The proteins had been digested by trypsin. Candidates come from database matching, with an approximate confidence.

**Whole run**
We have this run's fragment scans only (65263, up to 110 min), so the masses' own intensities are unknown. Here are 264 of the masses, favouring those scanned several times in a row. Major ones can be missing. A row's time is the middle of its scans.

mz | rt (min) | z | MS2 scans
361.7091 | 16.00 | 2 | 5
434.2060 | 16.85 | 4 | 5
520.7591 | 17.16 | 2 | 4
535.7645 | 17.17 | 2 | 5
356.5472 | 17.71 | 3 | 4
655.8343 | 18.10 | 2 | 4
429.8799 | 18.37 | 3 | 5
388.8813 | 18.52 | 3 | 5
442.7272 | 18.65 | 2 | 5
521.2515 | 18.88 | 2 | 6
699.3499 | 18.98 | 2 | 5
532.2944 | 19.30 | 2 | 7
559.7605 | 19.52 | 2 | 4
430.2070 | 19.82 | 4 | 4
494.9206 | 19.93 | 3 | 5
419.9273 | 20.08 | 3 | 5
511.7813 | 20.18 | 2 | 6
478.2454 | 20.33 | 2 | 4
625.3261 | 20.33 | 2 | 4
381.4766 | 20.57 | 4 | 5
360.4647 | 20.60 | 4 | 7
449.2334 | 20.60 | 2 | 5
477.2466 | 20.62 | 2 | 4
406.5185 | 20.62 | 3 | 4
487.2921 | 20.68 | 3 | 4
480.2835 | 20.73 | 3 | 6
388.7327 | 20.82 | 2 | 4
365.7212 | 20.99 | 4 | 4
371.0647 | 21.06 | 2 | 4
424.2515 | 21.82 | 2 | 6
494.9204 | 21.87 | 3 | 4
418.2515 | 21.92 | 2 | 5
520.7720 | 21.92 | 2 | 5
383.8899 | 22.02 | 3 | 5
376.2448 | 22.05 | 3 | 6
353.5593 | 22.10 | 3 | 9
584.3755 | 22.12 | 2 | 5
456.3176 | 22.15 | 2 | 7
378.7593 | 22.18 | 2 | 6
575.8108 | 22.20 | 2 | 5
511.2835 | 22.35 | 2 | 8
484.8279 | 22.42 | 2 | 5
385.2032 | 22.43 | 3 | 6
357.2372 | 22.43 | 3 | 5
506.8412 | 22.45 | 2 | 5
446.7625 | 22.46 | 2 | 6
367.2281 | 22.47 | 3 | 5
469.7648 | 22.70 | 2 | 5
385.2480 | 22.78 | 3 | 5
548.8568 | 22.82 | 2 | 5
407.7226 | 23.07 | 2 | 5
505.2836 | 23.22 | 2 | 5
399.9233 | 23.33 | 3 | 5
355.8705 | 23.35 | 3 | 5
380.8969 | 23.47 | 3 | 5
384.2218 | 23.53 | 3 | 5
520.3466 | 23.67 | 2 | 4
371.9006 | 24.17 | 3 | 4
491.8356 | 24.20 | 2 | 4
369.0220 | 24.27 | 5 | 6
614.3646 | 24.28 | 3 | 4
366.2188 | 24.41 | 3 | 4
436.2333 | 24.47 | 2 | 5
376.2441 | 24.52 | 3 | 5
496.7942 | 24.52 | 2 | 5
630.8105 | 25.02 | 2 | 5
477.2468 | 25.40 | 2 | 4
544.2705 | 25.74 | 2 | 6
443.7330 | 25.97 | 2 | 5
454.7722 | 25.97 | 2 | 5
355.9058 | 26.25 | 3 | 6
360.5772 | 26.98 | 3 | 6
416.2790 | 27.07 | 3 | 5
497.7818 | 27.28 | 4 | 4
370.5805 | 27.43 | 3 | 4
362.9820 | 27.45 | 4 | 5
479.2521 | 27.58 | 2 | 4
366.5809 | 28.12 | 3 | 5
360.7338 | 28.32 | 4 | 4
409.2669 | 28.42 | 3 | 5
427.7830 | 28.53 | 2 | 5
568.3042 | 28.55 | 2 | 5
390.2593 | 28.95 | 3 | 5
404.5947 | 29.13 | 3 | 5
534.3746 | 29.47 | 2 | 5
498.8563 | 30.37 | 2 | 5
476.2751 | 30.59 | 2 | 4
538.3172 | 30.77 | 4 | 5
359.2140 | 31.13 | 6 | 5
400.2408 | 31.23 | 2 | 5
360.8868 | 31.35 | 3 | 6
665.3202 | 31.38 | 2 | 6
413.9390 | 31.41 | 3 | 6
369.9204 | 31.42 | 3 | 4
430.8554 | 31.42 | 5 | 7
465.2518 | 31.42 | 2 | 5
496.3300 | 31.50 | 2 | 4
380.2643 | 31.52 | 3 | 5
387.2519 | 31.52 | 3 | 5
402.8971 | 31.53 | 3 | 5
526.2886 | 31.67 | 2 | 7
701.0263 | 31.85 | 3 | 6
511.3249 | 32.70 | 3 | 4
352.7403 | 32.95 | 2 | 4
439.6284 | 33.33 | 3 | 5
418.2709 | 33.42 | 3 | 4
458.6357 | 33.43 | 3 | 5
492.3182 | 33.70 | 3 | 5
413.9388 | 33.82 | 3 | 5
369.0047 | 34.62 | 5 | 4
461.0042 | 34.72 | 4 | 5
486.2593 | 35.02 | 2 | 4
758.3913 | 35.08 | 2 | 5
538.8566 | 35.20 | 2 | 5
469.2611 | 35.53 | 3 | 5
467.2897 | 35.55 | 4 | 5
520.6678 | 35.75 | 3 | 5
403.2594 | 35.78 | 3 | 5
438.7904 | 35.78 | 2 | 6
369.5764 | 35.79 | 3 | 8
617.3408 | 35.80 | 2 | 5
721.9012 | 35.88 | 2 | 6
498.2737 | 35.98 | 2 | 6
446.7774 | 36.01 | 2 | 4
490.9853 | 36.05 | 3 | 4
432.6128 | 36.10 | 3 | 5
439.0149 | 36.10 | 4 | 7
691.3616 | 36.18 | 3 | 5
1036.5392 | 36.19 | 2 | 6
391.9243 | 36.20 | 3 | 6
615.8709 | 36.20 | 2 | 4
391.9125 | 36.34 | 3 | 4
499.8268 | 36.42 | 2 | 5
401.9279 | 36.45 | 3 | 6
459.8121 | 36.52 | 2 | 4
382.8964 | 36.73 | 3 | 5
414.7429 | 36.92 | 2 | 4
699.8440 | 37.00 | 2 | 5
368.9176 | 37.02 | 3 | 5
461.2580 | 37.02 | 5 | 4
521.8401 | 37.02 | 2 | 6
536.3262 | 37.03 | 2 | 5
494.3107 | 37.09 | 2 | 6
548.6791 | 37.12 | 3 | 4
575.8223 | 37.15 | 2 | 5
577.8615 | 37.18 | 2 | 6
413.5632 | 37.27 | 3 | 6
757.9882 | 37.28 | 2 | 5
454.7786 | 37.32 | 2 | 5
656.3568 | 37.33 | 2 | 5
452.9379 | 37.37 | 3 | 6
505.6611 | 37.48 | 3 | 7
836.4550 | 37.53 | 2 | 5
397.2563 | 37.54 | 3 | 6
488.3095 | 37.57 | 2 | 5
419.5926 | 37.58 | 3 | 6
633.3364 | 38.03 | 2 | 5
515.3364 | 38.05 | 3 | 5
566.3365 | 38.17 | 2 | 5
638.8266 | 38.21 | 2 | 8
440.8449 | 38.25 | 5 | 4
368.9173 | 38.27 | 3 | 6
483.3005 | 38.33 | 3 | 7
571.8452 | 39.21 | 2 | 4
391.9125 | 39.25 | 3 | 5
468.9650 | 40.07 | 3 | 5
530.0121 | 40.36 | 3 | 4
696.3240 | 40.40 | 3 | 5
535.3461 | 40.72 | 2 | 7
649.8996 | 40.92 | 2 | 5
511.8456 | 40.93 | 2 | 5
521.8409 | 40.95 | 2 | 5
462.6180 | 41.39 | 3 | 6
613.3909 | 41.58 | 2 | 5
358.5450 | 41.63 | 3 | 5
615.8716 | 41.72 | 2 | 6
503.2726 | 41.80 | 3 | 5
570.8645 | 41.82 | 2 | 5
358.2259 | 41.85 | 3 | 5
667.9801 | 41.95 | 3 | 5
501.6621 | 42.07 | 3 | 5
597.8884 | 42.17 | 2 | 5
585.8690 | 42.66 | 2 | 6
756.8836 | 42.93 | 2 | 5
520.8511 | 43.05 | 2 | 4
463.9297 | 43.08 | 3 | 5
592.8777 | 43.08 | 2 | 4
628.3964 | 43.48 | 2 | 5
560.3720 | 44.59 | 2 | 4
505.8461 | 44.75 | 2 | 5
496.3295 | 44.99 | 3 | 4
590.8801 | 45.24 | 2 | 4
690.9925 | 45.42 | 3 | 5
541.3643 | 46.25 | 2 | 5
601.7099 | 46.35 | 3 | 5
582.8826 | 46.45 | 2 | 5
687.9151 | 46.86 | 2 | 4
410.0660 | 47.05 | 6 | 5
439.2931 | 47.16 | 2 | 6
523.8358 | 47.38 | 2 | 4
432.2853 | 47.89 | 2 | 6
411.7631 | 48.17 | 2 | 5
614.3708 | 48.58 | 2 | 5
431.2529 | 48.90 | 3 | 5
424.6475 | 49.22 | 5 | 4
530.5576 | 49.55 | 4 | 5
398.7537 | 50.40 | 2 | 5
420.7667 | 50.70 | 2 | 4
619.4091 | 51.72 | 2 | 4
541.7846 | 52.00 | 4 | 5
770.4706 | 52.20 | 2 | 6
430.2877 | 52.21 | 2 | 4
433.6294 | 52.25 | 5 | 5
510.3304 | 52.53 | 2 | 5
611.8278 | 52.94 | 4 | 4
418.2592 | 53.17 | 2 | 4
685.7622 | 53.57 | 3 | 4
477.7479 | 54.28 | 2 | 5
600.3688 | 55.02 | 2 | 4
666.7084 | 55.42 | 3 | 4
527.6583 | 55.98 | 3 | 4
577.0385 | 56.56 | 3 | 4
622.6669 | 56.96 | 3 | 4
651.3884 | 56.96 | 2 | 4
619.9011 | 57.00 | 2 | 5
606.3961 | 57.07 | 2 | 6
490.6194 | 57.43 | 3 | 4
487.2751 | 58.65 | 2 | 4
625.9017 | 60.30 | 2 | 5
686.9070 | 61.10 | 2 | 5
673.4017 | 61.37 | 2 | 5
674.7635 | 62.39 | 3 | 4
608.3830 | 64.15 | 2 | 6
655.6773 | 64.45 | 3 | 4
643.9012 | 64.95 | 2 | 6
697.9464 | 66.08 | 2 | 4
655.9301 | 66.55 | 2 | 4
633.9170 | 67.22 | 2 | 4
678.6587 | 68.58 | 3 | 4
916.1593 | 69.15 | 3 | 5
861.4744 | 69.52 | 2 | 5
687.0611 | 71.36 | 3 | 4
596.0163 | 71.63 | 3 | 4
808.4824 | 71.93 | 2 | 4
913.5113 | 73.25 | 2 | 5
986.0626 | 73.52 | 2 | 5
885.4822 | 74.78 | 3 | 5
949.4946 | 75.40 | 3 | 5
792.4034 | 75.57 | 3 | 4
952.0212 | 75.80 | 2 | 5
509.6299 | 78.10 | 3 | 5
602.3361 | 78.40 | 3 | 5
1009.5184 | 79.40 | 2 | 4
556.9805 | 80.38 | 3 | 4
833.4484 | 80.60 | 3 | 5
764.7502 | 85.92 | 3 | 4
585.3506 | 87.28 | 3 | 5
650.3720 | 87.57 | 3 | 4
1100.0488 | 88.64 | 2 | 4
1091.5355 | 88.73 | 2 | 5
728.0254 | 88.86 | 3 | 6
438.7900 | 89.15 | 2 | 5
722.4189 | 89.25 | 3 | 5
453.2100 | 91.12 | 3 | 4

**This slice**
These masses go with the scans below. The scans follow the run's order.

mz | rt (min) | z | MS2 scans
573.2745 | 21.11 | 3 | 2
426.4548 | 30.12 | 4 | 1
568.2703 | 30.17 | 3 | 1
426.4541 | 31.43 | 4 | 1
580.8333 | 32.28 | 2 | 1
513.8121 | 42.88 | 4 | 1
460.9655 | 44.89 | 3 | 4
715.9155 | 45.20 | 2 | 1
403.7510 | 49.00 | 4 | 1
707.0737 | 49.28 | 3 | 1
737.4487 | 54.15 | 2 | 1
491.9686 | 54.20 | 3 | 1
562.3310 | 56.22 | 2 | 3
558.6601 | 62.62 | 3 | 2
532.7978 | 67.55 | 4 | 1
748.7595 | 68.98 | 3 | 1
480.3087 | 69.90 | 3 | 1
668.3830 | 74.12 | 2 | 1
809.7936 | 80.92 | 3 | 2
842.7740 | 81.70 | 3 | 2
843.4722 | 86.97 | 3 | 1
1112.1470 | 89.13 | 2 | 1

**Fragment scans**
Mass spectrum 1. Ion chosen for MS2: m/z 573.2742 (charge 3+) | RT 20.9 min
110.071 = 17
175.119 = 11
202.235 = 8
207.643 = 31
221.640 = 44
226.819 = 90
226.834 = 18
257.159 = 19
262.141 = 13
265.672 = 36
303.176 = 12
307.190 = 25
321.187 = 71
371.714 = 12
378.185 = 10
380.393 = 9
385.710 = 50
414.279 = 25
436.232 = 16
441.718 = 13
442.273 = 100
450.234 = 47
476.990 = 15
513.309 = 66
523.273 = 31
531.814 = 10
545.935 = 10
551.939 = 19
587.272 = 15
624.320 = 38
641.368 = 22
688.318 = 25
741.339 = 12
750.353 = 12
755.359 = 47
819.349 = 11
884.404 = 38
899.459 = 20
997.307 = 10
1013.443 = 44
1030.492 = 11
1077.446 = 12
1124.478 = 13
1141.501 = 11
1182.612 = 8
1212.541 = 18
What each peak is: {"175.119": "y1 +R", "303.176": "y2 +Q", "587.272": "y4 +HM[Oxidation]", "688.318": "y5 +T", "819.349": "y6 +M", "1077.446": "y8 +EE", "442.273": "b1 +[TMTpro]-H", "221.640": "b1++", "513.309": "b2 +A", "257.159": "b2++", "641.368": "b3 +Q", "321.187": "b3++", "385.710": "b4++ +E", "899.459": "b5 +E", "450.234": "b5++", "1030.492": "b6 +M", "523.273": "y4-CH4SO", "624.320": "y5-CH4SO", "755.359": "y6-CH4SO", "884.404": "y7-CH4SO", "1013.443": "y8-CH4SO", "1141.501": "y9-CH4SO", "1212.541": "y10-CH4SO", "441.718": "b5-NH3++", "414.279": "a1", "551.939": "parent-CH4SO+++", "110.071": "Imm-H"}
Possible peptides:
  [TMTpro]-HAQEEMTHM[Oxidation]QR (99%)

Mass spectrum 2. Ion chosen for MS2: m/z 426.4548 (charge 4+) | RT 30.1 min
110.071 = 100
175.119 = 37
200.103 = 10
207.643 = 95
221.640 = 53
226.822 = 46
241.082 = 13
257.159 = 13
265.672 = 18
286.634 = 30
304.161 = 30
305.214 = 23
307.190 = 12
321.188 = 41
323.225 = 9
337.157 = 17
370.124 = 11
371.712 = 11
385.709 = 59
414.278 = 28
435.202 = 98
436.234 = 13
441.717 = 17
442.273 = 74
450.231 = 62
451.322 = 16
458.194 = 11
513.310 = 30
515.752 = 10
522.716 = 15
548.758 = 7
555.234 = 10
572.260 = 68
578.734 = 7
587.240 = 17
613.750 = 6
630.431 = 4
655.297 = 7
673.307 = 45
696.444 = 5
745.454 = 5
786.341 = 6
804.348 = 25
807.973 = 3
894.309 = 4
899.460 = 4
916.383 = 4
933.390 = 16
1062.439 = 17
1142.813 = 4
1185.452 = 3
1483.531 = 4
Against scan 1, the neutral mass is about 15.01 Da lighter. The peaks in common include scan 1's b1++, b2, b2++, b3++, b4++, b5, b5++ and y1. Shifted by that mass: scan 1's y4 to 572.260, y5 to 673.307, y6 to 804.348, y8 to 1062.439.
What each peak is: {"175.119": "y1 +R", "304.161": "y2 +Q[Deamidated]", "435.202": "y3 +M", "572.260": "y4 +H", "286.634": "y4++", "673.307": "y5 +T", "337.157": "y5++", "804.348": "y6 +M", "933.390": "y7 +E", "1062.439": "y8 +E", "442.273": "b1 +[TMTpro]-H", "221.640": "b1++", "513.310": "b2 +A", "257.159": "b2++", "321.188": "b3++ +Q", "385.709": "b4++ +E", "899.460": "b5 +E", "450.231": "b5++", "515.752": "b6++ +M", "555.234": "y4-NH3", "655.297": "y5-H2O", "786.341": "y6-H2O", "458.194": "y7-H2O++", "522.716": "y8-H2O++", "587.240": "y9-NH3++", "441.717": "b5-NH3++", "414.278": "a1", "200.103": "AQ internal", "110.071": "Imm-H", "305.214": "intact tag"}
Possible peptides:
  [TMTpro]-HAQEEMTHMQ[Deamidated]R (99%)

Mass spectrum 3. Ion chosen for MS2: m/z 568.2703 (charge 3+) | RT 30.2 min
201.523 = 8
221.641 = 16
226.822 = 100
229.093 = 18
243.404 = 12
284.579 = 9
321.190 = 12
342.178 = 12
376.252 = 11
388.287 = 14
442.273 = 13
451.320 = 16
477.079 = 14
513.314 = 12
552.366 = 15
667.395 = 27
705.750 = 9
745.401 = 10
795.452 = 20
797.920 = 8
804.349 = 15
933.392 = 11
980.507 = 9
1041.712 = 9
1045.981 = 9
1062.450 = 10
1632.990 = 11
The same neutral mass as scan 2, at another charge and at about the same time. Recurring here: that scan's b1, b1++, b2, b3++, y6, y7 and y8.
What each peak is: {"804.349": "y6", "933.392": "y7 +E", "1062.450": "y8 +E", "442.273": "b1 +[TMTpro]-H", "221.641": "b1++", "513.314": "b2 +A", "321.190": "b3++ +Q"}
Possible peptides:
  [TMTpro]-HAQEEMTHMQ[Deamidated]R (90%)

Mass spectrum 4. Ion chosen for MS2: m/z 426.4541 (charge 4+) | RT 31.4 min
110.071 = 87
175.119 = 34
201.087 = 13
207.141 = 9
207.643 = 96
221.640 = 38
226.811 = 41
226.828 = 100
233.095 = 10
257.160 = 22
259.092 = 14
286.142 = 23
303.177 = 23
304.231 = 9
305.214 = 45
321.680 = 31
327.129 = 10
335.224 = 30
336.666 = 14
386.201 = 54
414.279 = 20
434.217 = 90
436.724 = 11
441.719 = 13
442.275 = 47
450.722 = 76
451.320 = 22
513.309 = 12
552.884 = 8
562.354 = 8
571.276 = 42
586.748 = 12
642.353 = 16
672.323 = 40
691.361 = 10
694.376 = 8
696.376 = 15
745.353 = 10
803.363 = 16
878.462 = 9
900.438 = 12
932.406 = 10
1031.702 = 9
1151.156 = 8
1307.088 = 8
The same neutral mass as scan 3, at another charge. A modification may sit on another residue here, which would move the fragments between the two sites. Recurring here: that scan's b1, b1++ and b2.
What each peak is: {"175.119": "y1 +R", "303.177": "y2 +Q", "434.217": "y3 +M", "571.276": "y4 +H", "286.142": "y4++", "672.323": "y5 +T", "336.666": "y5++", "803.363": "y6 +M", "932.406": "y7 +E", "442.275": "b1 +[TMTpro]-H", "221.640": "b1++", "513.309": "b2 +A", "257.160": "b2++", "642.353": "b3 +Q[Deamidated]", "321.680": "b3++", "386.201": "b4++ +E", "900.438": "b5 +E", "450.722": "b5++", "586.748": "y9-H2O++", "441.719": "b5-H2O++", "414.279": "a1", "201.087": "AQ[Deamidated] internal", "233.095": "MT internal", "259.092": "Q[Deamidated]E internal", "110.071": "Imm-H", "305.214": "intact tag"}
Possible peptides:
  [TMTpro]-HAQ[Deamidated]EEMTHMQR (99%)

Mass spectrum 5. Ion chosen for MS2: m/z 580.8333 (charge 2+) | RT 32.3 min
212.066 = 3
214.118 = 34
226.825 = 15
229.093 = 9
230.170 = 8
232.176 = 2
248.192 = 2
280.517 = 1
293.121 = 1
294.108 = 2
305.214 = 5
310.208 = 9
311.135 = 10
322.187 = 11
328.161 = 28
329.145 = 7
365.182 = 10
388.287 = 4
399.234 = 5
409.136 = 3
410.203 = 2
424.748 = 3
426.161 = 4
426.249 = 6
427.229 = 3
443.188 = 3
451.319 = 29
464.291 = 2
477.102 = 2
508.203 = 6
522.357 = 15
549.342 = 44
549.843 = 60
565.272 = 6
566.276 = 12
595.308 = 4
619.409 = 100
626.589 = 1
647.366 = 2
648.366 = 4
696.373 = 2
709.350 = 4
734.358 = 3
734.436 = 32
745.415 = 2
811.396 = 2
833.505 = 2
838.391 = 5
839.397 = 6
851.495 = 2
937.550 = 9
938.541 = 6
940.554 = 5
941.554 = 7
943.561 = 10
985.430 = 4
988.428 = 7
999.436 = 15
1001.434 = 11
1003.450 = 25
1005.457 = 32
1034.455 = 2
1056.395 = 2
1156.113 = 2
What each peak is: {"451.319": "y1 +K[TMTpro]", "522.357": "y2 +A", "619.409": "y3 +P", "734.436": "y4 +D", "833.505": "y5 +V", "214.118": "b2 +VN", "328.161": "b3 +N", "427.229": "b4 +V", "311.135": "b3-NH3", "410.203": "b4-NH3", "399.234": "a4", "329.145": "NVD internal", "443.188": "NNVD internal", "305.214": "intact tag"}
Possible peptides:
  VNNVDPAK[TMTpro] (99%)

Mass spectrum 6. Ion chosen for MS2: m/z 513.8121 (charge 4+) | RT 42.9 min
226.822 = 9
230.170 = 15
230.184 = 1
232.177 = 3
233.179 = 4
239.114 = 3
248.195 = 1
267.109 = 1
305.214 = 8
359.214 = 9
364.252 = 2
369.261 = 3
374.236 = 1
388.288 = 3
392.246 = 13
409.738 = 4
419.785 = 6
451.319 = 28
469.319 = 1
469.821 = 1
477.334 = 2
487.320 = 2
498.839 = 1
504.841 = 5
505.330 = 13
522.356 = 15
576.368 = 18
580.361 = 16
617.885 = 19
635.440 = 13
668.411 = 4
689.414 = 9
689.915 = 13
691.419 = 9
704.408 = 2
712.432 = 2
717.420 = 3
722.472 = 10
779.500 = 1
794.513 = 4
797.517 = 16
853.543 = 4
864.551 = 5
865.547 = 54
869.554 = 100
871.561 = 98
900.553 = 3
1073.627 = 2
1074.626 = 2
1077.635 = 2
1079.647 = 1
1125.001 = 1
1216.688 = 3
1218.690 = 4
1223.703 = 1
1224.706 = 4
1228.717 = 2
What each peak is: {"451.319": "y1 +K[TMTpro]", "580.361": "y2 +E", "717.420": "y3 +H", "359.214": "y3++", "409.738": "y4++ +T", "369.261": "b1++ +[TMTpro]-K[TMTpro]", "419.785": "b2++ +T", "617.885": "b6++", "668.411": "b7++ +T", "305.214": "intact tag"}
Possible peptides:
  [TMTpro]-K[TMTpro]TPLADTHEK[TMTpro] (99%)

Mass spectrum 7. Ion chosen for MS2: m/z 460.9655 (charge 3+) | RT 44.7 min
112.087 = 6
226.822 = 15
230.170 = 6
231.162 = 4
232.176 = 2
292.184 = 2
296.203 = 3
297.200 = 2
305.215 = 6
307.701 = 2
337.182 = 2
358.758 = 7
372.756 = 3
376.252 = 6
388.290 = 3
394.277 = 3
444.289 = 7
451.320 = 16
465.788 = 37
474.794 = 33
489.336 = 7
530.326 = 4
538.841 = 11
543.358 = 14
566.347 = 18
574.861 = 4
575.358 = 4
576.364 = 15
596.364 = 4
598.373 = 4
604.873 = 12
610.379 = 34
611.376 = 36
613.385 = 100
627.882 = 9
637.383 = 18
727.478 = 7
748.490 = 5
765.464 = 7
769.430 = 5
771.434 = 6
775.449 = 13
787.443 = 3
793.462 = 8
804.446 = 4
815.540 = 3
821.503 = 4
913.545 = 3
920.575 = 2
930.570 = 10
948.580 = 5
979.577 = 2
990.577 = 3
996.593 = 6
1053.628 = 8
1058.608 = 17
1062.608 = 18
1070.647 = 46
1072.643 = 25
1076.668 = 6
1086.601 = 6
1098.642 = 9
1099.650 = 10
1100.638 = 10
What each peak is: {"451.320": "y1 +K[TMTpro]", "566.347": "y2 +D", "637.383": "y3 +A", "821.503": "y5 +AL", "920.575": "y6 +V", "231.162": "b1++ +[TMTpro]-R", "372.756": "b4++ +VAL", "815.540": "b5 +A", "930.570": "b6 +D", "465.788": "b6++", "543.358": "b2-NH3", "307.701": "b3-NH3++", "727.478": "b4-NH3", "913.545": "b6-NH3", "112.087": "Imm-R-NH3", "305.215": "intact tag"}
Possible peptides:
  [TMTpro]-RVALADK[TMTpro] (98%)

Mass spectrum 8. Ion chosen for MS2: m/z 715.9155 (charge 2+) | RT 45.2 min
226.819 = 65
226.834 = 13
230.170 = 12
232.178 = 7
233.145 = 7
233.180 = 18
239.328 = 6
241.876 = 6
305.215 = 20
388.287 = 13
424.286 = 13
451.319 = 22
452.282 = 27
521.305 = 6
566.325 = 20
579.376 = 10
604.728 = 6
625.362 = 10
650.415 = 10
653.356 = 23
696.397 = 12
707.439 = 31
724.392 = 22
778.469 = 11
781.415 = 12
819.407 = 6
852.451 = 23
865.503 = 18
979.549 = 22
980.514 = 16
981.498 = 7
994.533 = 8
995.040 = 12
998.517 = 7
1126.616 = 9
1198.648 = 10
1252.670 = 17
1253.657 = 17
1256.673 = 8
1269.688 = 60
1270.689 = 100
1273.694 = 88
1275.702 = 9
What each peak is: {"451.319": "y1 +K[TMTpro]", "579.376": "y2 +Q", "650.415": "y3 +A", "707.439": "y4 +G", "778.469": "y5 +A", "865.503": "y6 +S", "979.549": "y7 +N", "452.282": "b1 +[TMTpro]-F", "566.325": "b2 +N", "653.356": "b3 +S", "724.392": "b4 +A", "781.415": "b5 +G", "852.451": "b6 +A", "980.514": "b7 +Q", "424.286": "a1", "625.362": "a3", "696.397": "a4", "305.215": "intact tag"}
Possible peptides:
  [TMTpro]-FNSAGAQK[TMTpro] (99%)

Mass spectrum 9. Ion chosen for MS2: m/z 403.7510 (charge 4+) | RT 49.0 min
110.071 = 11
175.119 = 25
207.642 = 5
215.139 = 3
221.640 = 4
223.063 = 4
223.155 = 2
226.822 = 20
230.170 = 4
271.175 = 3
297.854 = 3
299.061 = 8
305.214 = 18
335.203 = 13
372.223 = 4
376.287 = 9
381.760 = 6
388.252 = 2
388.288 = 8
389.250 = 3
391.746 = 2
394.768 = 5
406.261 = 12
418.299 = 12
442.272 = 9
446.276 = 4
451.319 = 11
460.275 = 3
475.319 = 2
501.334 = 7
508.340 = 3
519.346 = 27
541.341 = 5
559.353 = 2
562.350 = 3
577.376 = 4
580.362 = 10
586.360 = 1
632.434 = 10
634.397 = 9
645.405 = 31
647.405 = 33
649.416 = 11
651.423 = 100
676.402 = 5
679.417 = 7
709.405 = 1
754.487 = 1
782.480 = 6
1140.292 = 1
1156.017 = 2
What each peak is: {"451.319": "y1 +K[TMTpro]", "580.362": "y2 +E", "442.272": "b1 +[TMTpro]-H", "221.640": "b1++", "541.341": "b2 +V", "271.175": "b2++", "335.203": "b3++ +Q", "782.480": "b4 +L", "391.746": "b4++", "460.275": "b5++ +H", "562.350": "y2-H2O", "754.487": "a4", "110.071": "Imm-H", "305.214": "intact tag"}
Possible peptides:
  [TMTpro]-HVQLHIEK[TMTpro] (99%)

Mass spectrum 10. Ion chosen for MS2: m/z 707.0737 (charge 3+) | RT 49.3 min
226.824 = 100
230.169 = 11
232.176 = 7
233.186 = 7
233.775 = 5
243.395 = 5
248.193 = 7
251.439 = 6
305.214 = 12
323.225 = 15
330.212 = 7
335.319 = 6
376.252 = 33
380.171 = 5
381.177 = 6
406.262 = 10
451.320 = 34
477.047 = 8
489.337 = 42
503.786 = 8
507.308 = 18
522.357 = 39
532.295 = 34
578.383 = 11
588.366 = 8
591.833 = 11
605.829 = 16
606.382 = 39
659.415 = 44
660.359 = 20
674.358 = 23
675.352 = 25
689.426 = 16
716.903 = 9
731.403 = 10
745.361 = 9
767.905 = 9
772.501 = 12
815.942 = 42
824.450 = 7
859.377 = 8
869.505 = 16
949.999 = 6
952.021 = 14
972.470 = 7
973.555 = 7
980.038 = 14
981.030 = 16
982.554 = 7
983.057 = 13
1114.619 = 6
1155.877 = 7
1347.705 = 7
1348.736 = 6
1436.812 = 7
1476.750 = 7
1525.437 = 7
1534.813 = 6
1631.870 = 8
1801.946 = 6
What each peak is: {"451.320": "y1 +K[TMTpro]", "522.357": "y2 +A", "659.415": "y3 +H", "330.212": "y3++", "772.501": "y4 +I", "815.942": "y12++", "376.252": "b1 +[TMTpro]-A", "489.337": "b2 +L", "869.505": "b6", "503.786": "b7++ +H", "532.295": "b8++ +G", "605.829": "b9++ +F", "1347.705": "b10 +H", "674.358": "b10++", "381.177": "PPGE internal", "305.214": "intact tag"}
Possible peptides:
  [TMTpro]-ALPPGEHGFHIHAK[TMTpro] (99%)

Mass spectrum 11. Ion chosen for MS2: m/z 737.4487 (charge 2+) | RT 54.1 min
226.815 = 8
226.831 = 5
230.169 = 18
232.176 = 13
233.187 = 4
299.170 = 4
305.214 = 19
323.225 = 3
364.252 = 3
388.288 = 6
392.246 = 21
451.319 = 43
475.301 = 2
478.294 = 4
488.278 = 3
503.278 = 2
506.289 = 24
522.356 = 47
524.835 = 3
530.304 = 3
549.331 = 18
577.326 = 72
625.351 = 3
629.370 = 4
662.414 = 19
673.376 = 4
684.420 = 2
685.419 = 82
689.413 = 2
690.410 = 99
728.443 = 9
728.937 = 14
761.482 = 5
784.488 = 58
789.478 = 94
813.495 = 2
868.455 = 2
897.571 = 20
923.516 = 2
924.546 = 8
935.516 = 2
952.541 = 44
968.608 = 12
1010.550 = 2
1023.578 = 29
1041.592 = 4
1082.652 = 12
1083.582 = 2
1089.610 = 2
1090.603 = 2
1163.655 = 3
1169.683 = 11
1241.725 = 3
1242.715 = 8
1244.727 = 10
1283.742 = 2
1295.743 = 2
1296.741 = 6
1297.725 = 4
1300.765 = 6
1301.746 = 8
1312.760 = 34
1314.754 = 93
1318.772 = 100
What each peak is: {"451.319": "y1 +K[TMTpro]", "522.356": "y2 +A", "685.419": "y3 +Y", "784.488": "y4 +V", "897.571": "y5 +I", "968.608": "y6 +A", "1082.652": "y7 +N", "392.246": "b1 +[TMTpro]-S", "506.289": "b2 +N", "577.326": "b3 +A", "690.410": "b4 +I", "789.478": "b5 +V", "952.541": "b6 +Y", "1023.578": "b7 +A", "488.278": "b2-H2O", "935.516": "b6-NH3", "364.252": "a1", "478.294": "a2", "549.331": "a3", "662.414": "a4", "761.482": "a5", "924.546": "a6", "728.443": "parent-H2O++", "728.937": "parent-NH3++", "299.170": "NAI internal", "305.214": "intact tag"}
Possible peptides:
  [TMTpro]-SNAIVYAK[TMTpro] (99%)

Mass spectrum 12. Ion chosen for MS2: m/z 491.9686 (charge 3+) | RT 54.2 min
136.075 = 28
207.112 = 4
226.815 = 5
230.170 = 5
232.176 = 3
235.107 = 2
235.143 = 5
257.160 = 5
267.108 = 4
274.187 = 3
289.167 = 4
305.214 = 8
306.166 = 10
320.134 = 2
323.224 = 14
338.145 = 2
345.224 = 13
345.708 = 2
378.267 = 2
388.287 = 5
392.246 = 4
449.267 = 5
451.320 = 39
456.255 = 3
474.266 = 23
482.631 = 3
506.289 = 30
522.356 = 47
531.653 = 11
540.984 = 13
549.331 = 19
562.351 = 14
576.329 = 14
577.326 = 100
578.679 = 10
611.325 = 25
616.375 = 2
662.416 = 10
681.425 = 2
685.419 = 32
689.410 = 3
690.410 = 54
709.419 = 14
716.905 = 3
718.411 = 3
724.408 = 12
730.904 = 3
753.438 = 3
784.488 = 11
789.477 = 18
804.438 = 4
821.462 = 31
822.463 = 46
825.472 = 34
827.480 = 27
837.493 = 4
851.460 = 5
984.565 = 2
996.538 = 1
The same neutral mass as scan 11, in a different charge state and at about the same time. Shared peaks include scan 11's b2, b3, b4, b5, y1, y2, y3 and y4.
What each peak is: {"451.320": "y1 +K[TMTpro]", "522.356": "y2 +A", "685.419": "y3 +Y", "784.488": "y4 +V", "392.246": "b1 +[TMTpro]-S", "506.289": "b2 +N", "577.326": "b3 +A", "690.410": "b4 +I", "789.477": "b5 +V", "549.331": "a3", "662.416": "a4", "207.112": "YA-CO internal", "235.107": "YA internal", "136.075": "Imm-Y", "305.214": "intact tag"}
Possible peptides:
  [TMTpro]-SNAIVYAK[TMTpro] (99%)

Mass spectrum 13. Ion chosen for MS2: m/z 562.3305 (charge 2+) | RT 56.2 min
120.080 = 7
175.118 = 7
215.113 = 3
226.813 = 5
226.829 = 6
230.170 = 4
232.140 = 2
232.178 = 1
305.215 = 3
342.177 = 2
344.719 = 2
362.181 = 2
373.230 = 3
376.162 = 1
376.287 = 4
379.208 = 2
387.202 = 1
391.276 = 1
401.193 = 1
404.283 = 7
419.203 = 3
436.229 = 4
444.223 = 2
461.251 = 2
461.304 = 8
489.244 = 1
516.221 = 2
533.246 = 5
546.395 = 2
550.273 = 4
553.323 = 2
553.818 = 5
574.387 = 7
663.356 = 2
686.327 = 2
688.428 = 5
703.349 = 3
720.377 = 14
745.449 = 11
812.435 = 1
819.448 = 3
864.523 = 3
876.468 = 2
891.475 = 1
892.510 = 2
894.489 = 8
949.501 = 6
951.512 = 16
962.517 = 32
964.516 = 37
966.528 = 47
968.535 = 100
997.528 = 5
What each peak is: {"175.118": "y1 +R", "232.140": "y2 +G", "379.208": "y3 +F", "436.229": "y4 +G", "550.273": "y5 +N", "663.356": "y6 +I", "720.377": "y7 +G", "404.283": "b1 +[TMTpro]-V", "461.304": "b2 +G", "574.387": "b3 +I", "688.428": "b4 +N", "745.449": "b5 +G", "215.113": "y2-NH3", "362.181": "y3-NH3", "419.203": "y4-NH3", "533.246": "y5-NH3", "703.349": "y7-NH3", "376.287": "a1", "546.395": "a3", "553.323": "parent-H2O++", "553.818": "parent-NH3++", "342.177": "GING internal", "376.162": "NGFG internal", "120.080": "Imm-F", "305.215": "intact tag"}
Possible peptides:
  [TMTpro]-VGINGFGR (99%)

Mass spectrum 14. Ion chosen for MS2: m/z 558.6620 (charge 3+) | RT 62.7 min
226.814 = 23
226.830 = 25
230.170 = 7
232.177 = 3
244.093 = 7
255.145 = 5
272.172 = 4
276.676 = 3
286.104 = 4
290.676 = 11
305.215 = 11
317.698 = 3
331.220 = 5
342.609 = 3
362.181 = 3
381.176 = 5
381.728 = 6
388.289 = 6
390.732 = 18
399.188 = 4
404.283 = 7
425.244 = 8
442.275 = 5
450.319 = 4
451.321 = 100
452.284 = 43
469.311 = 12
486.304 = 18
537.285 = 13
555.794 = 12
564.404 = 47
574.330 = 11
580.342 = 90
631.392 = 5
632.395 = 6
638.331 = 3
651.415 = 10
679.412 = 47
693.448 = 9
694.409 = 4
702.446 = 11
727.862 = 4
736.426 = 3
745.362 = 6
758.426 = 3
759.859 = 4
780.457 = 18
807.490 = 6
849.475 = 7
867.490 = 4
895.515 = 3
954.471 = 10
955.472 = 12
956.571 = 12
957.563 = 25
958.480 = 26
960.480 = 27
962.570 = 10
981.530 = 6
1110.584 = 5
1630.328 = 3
What each peak is: {"451.321": "y1 +K[TMTpro]", "564.404": "y2 +I", "693.448": "y3 +E", "807.490": "y4 +N", "452.284": "b1 +[TMTpro]-F", "580.342": "b2 +Q", "679.412": "b3 +V", "780.457": "b4 +T", "867.490": "b5 +S", "981.530": "b6 +N", "1110.584": "b7 +E", "849.475": "b5-H2O", "651.415": "a3", "244.093": "NE internal", "305.215": "intact tag"}
Possible peptides:
  [TMTpro]-FQVTSNEIK[TMTpro] (99%)

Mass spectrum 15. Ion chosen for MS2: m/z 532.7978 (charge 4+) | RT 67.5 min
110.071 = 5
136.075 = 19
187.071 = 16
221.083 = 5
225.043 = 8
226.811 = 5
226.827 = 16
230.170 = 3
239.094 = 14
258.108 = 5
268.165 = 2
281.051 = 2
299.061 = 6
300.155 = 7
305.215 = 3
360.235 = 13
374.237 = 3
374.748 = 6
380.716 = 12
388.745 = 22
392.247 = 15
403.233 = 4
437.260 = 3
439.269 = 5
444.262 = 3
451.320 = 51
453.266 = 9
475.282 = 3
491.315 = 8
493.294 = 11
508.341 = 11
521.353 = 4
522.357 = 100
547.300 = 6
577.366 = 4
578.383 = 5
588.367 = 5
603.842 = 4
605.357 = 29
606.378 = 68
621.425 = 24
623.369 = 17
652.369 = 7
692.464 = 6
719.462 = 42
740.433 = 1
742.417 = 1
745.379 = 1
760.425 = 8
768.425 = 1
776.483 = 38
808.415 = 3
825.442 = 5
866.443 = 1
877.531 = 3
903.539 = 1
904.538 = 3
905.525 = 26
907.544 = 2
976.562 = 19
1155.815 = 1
What each peak is: {"451.320": "y1 +K[TMTpro]", "508.341": "y2 +G", "623.369": "y3 +N[Deamidated]", "760.425": "y4 +H", "380.716": "y4++", "437.260": "y5++ +I", "547.300": "y7++ +GY", "603.842": "y8++ +L", "652.369": "y9++ +P", "392.247": "b1 +[TMTpro]-S", "491.315": "b2 +V", "605.357": "b3 +N", "768.425": "b4 +Y", "825.442": "b5 +G", "742.417": "y4-H2O", "808.415": "b5-NH3", "577.366": "a3", "268.165": "GPL internal", "110.071": "Imm-H", "136.075": "Imm-Y", "305.215": "intact tag"}
Possible peptides:
  [TMTpro]-SVNYGPLGYIHN[Deamidated]GK[TMTpro] (99%)

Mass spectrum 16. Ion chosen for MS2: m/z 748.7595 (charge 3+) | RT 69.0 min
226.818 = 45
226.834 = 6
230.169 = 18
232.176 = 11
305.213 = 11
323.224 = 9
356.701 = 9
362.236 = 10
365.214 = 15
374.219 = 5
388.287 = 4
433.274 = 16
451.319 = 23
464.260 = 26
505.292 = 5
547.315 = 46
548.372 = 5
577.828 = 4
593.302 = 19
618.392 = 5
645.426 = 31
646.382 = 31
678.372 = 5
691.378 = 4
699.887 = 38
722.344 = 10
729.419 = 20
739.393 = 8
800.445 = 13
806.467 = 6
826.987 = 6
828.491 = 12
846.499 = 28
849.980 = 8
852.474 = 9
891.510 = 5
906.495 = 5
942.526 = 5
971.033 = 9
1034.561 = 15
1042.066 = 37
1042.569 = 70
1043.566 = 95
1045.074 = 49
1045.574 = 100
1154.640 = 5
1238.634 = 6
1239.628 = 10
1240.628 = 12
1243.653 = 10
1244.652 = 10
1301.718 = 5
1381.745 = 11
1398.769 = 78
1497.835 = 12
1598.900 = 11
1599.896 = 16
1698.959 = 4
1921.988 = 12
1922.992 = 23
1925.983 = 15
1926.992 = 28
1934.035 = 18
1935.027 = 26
What each peak is: {"464.260": "y4", "593.302": "y5 +E", "722.344": "y6 +E", "1154.640": "y7 +K[TMTpro]", "577.828": "y7++", "1301.718": "y8 +F", "1398.769": "y9 +P", "699.887": "y9++", "1497.835": "y10 +V", "906.495": "y13++ +NVT", "362.236": "b1 +[TMTpro]-G", "433.274": "b2 +A", "547.315": "b3 +N", "646.382": "b4 +V", "846.499": "b6 +TV", "1381.745": "y9-NH3", "691.378": "y9-NH3++", "729.419": "b5-H2O", "828.491": "b6-H2O", "618.392": "a4", "806.467": "PFK[TMTpro]E internal", "305.213": "intact tag"}
Possible peptides:
  [TMTpro]-GANVTVPFK[TMTpro]EEAFAR (99%)

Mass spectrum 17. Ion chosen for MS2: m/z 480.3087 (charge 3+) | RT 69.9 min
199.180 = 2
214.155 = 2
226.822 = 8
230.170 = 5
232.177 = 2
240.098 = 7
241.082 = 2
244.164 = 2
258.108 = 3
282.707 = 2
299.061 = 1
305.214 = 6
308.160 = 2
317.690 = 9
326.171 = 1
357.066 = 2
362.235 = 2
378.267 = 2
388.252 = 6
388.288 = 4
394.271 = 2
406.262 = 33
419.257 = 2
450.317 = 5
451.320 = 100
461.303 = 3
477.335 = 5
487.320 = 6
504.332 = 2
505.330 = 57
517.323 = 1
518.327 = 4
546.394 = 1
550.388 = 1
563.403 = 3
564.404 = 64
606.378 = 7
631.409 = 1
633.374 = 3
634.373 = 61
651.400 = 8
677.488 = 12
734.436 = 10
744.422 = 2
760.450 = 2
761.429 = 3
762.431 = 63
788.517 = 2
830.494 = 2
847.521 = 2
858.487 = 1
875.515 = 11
What each peak is: {"451.320": "y1 +K[TMTpro]", "564.404": "y2 +L", "282.707": "y2++", "677.488": "y3 +L", "406.262": "b1 +[TMTpro]-T", "505.330": "b2 +V", "634.373": "b3 +E", "762.431": "b4 +Q", "875.515": "b5 +L", "546.394": "y2-H2O", "788.517": "y4-NH3", "487.320": "b2-H2O", "744.422": "b4-H2O", "858.487": "b5-NH3", "378.267": "a1", "477.335": "a2", "606.378": "a3", "734.436": "a4", "847.521": "a5", "240.098": "EQ-H2O internal", "258.108": "EQ internal", "305.214": "intact tag"}
Possible peptides:
  [TMTpro]-TVEQLLK[TMTpro] (99%)

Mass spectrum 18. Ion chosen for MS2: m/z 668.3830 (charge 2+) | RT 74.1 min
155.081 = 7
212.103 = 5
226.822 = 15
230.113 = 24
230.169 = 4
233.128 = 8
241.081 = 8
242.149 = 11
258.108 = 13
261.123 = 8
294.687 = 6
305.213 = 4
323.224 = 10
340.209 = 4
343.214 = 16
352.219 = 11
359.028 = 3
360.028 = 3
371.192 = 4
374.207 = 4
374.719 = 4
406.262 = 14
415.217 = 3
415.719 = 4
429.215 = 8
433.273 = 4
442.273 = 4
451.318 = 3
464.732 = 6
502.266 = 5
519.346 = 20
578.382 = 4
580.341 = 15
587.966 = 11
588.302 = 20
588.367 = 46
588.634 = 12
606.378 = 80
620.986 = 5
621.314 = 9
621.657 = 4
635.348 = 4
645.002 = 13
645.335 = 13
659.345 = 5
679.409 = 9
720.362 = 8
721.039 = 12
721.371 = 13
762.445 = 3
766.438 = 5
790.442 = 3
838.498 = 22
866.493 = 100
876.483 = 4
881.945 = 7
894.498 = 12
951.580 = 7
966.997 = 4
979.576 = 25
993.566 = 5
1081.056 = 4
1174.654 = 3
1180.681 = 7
What each peak is: {"230.113": "y2 +PN", "433.273": "b2 +[TMTpro]-GA", "580.341": "b3 +F", "679.409": "b4 +V", "766.438": "b5 +S", "894.498": "b6 +Q", "993.566": "b7 +V", "212.103": "y2-H2O", "876.483": "b6-H2O", "305.213": "intact tag"}
Possible peptides:
  [TMTpro]-GAFVSQVLPN (90%)

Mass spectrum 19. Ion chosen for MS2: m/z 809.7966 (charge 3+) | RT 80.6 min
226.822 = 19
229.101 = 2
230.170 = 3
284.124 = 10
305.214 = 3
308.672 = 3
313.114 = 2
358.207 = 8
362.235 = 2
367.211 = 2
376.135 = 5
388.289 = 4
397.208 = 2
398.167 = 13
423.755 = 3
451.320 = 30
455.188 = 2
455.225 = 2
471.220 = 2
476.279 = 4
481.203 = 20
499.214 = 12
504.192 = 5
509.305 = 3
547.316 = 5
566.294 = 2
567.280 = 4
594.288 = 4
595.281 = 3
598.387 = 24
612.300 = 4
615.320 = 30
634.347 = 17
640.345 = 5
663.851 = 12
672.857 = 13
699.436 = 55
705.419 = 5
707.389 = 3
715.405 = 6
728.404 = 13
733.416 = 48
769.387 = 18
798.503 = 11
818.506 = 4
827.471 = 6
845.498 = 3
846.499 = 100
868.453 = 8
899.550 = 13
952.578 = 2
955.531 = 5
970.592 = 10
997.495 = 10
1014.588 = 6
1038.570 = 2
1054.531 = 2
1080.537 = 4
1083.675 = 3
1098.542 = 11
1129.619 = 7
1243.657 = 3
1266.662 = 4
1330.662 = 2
What each peak is: {"451.320": "y1 +K[TMTpro]", "598.387": "y2 +F", "699.436": "y3 +T", "798.503": "y4 +V", "899.550": "y5 +T", "970.592": "y6 +A", "1083.675": "y7 +L", "362.235": "b1 +[TMTpro]-G", "476.279": "b2 +N", "547.316": "b3 +A", "634.347": "b4 +S", "733.416": "b5 +V", "846.499": "b6 +L", "1014.588": "b8 +PA", "1129.619": "b9 +D", "1243.657": "b10 +N", "952.578": "y6-H2O", "715.405": "b5-H2O", "705.419": "a5", "818.506": "a6", "284.124": "PAD internal", "397.208": "LPAD internal", "398.167": "PADN internal", "499.214": "PADNT internal", "612.300": "PADNTL internal", "305.214": "intact tag"}
Possible peptides:
  [TMTpro]-GNASVLPADNTLATVTFK[TMTpro] (99%)

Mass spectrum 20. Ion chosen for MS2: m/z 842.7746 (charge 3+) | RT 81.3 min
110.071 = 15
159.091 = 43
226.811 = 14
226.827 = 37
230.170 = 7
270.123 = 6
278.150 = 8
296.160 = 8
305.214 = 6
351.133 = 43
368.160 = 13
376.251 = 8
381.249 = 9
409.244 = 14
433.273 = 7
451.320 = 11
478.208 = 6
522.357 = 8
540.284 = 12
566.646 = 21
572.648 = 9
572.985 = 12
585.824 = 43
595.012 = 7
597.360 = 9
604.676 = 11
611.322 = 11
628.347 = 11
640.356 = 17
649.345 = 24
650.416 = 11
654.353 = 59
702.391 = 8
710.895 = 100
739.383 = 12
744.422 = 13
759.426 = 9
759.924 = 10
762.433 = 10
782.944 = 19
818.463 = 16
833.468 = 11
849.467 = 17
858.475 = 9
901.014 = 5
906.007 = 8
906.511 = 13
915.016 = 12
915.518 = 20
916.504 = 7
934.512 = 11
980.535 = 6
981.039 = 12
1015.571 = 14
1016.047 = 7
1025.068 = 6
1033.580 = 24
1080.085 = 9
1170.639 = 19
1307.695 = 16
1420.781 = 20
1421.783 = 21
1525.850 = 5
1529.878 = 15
What each peak is: {"368.160": "y2 +WY", "376.251": "b1 +[TMTpro]-A", "649.345": "b4 +TGD", "762.433": "b5 +I", "833.468": "b6 +A", "934.512": "b7 +T", "1033.580": "b8 +V", "1170.639": "b9 +H", "585.824": "b9++", "1307.695": "b10 +H", "654.353": "b10++", "1420.781": "b11 +L", "710.895": "b11++", "759.426": "b12++ +P", "858.475": "b14++ +PT", "915.016": "b15++ +L", "980.535": "b16++ +M", "1016.047": "b17++ +A", "1080.085": "b18++ +Q", "478.208": "y3-H2O", "744.422": "b5-H2O", "916.504": "b7-H2O", "1015.571": "b8-H2O", "849.467": "b14-H2O++", "906.007": "b15-H2O++", "278.150": "PPT-H2O internal", "296.160": "PPT internal", "409.244": "LPPT internal", "540.284": "PPTLM internal", "611.322": "PPTLMA internal", "110.071": "Imm-H", "159.091": "Imm-W", "305.214": "intact tag", "759.924": "b12++ iso1", "906.511": "b15-H2O++ iso1", "915.518": "b15++ iso1", "981.039": "b16++ iso1", "1421.783": "b11 iso1"}
Possible peptides:
  [TMTpro]-ATGDIATVHHLPPTLMAQWY (99%)

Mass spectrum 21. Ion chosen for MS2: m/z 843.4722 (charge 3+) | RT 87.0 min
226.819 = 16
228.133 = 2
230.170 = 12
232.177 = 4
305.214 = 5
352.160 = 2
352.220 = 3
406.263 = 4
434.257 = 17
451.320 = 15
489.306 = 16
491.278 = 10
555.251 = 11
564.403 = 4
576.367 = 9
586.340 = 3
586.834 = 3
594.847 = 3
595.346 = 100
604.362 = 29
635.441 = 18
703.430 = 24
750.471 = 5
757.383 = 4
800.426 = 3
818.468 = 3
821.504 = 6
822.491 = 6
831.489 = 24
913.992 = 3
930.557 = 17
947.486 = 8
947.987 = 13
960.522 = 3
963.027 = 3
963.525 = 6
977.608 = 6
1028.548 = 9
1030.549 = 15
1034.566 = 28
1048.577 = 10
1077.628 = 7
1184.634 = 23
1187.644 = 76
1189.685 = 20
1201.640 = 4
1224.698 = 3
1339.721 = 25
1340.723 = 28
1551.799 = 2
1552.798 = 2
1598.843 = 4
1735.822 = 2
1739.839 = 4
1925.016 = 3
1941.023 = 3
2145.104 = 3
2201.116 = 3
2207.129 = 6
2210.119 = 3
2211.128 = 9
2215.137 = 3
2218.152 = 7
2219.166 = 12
What each peak is: {"451.320": "y1 +K[TMTpro]", "564.403": "y2 +L", "635.441": "y3 +A", "750.471": "y4 +D", "821.504": "y5 +A", "977.608": "y6 +R", "489.306": "y6++", "1189.685": "y8 +PD", "595.346": "y8++", "1598.843": "y11 +FFD", "963.027": "y14++ +VQV", "434.257": "b1 +[TMTpro]-E", "491.278": "b2 +G", "604.362": "b3 +I", "703.430": "b4 +V", "831.489": "b5 +Q", "930.557": "b6 +V", "1077.628": "b7 +F", "1224.698": "b8 +F", "1339.721": "b9 +D", "1551.799": "b11 +PD", "947.486": "b14++ +RAD", "586.340": "y8-H2O++", "586.834": "y8-NH3++", "1030.549": "b16-H2O++", "406.263": "a1", "576.367": "a3", "228.133": "VQ internal", "555.251": "PDRAD internal", "305.214": "intact tag", "947.987": "b14++ iso1", "963.525": "y14++ iso1", "1340.723": "b9 iso1", "1552.798": "b11 iso1"}
Possible peptides:
  [TMTpro]-EGIVQVFFDPDRADALK[TMTpro] (99%)

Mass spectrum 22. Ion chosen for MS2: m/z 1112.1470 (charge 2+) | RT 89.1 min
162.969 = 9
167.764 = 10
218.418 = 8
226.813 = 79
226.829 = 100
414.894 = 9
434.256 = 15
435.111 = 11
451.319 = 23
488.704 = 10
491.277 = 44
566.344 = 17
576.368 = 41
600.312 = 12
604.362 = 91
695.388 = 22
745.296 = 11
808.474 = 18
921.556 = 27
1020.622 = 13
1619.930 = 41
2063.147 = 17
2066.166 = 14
What each peak is: {"451.319": "y1 +K[TMTpro]", "566.344": "y2 +D", "695.388": "y3 +E", "808.474": "y4 +L", "921.556": "y5 +L", "1020.622": "y6 +V", "1619.930": "y12", "434.256": "b1 +[TMTpro]-E", "491.277": "b2 +G", "604.362": "b3 +I", "576.368": "a3", "600.312": "PAGLNF internal"}
Possible peptides:
  [TMTpro]-EGIPAGLNFVLLEDK[TMTpro] (99%)

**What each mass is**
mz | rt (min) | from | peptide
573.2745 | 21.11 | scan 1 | [TMTpro]-HAQEEMTHM[Oxidation]QR
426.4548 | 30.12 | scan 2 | [TMTpro]-HAQEEMTHMQ[Deamidated]R
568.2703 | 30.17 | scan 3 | [TMTpro]-HAQEEMTHMQ[Deamidated]R
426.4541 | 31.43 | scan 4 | [TMTpro]-HAQ[Deamidated]EEMTHMQR
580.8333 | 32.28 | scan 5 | VNNVDPAK[TMTpro]
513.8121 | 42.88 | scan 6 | [TMTpro]-K[TMTpro]TPLADTHEK[TMTpro]
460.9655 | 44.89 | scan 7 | [TMTpro]-RVALADK[TMTpro]
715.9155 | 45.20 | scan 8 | [TMTpro]-FNSAGAQK[TMTpro]
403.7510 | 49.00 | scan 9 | [TMTpro]-HVQLHIEK[TMTpro]
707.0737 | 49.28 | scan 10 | [TMTpro]-ALPPGEHGFHIHAK[TMTpro]
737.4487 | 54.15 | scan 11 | [TMTpro]-SNAIVYAK[TMTpro]
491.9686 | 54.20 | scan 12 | [TMTpro]-SNAIVYAK[TMTpro]
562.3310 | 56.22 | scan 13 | [TMTpro]-VGINGFGR
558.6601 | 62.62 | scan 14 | [TMTpro]-FQVTSNEIK[TMTpro]
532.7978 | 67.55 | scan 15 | [TMTpro]-SVNYGPLGYIHN[Deamidated]GK[TMTpro]
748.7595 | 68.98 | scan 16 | [TMTpro]-GANVTVPFK[TMTpro]EEAFAR
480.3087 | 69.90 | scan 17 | [TMTpro]-TVEQLLK[TMTpro]
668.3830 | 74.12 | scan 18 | [TMTpro]-GAFVSQVLPN
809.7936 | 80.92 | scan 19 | [TMTpro]-GNASVLPADNTLATVTFK[TMTpro]
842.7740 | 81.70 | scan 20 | [TMTpro]-ATGDIATVHHLPPTLMAQWY
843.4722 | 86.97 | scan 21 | [TMTpro]-EGIVQVFFDPDRADALK[TMTpro]
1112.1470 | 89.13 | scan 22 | [TMTpro]-EGIPAGLNFVLLEDK[TMTpro]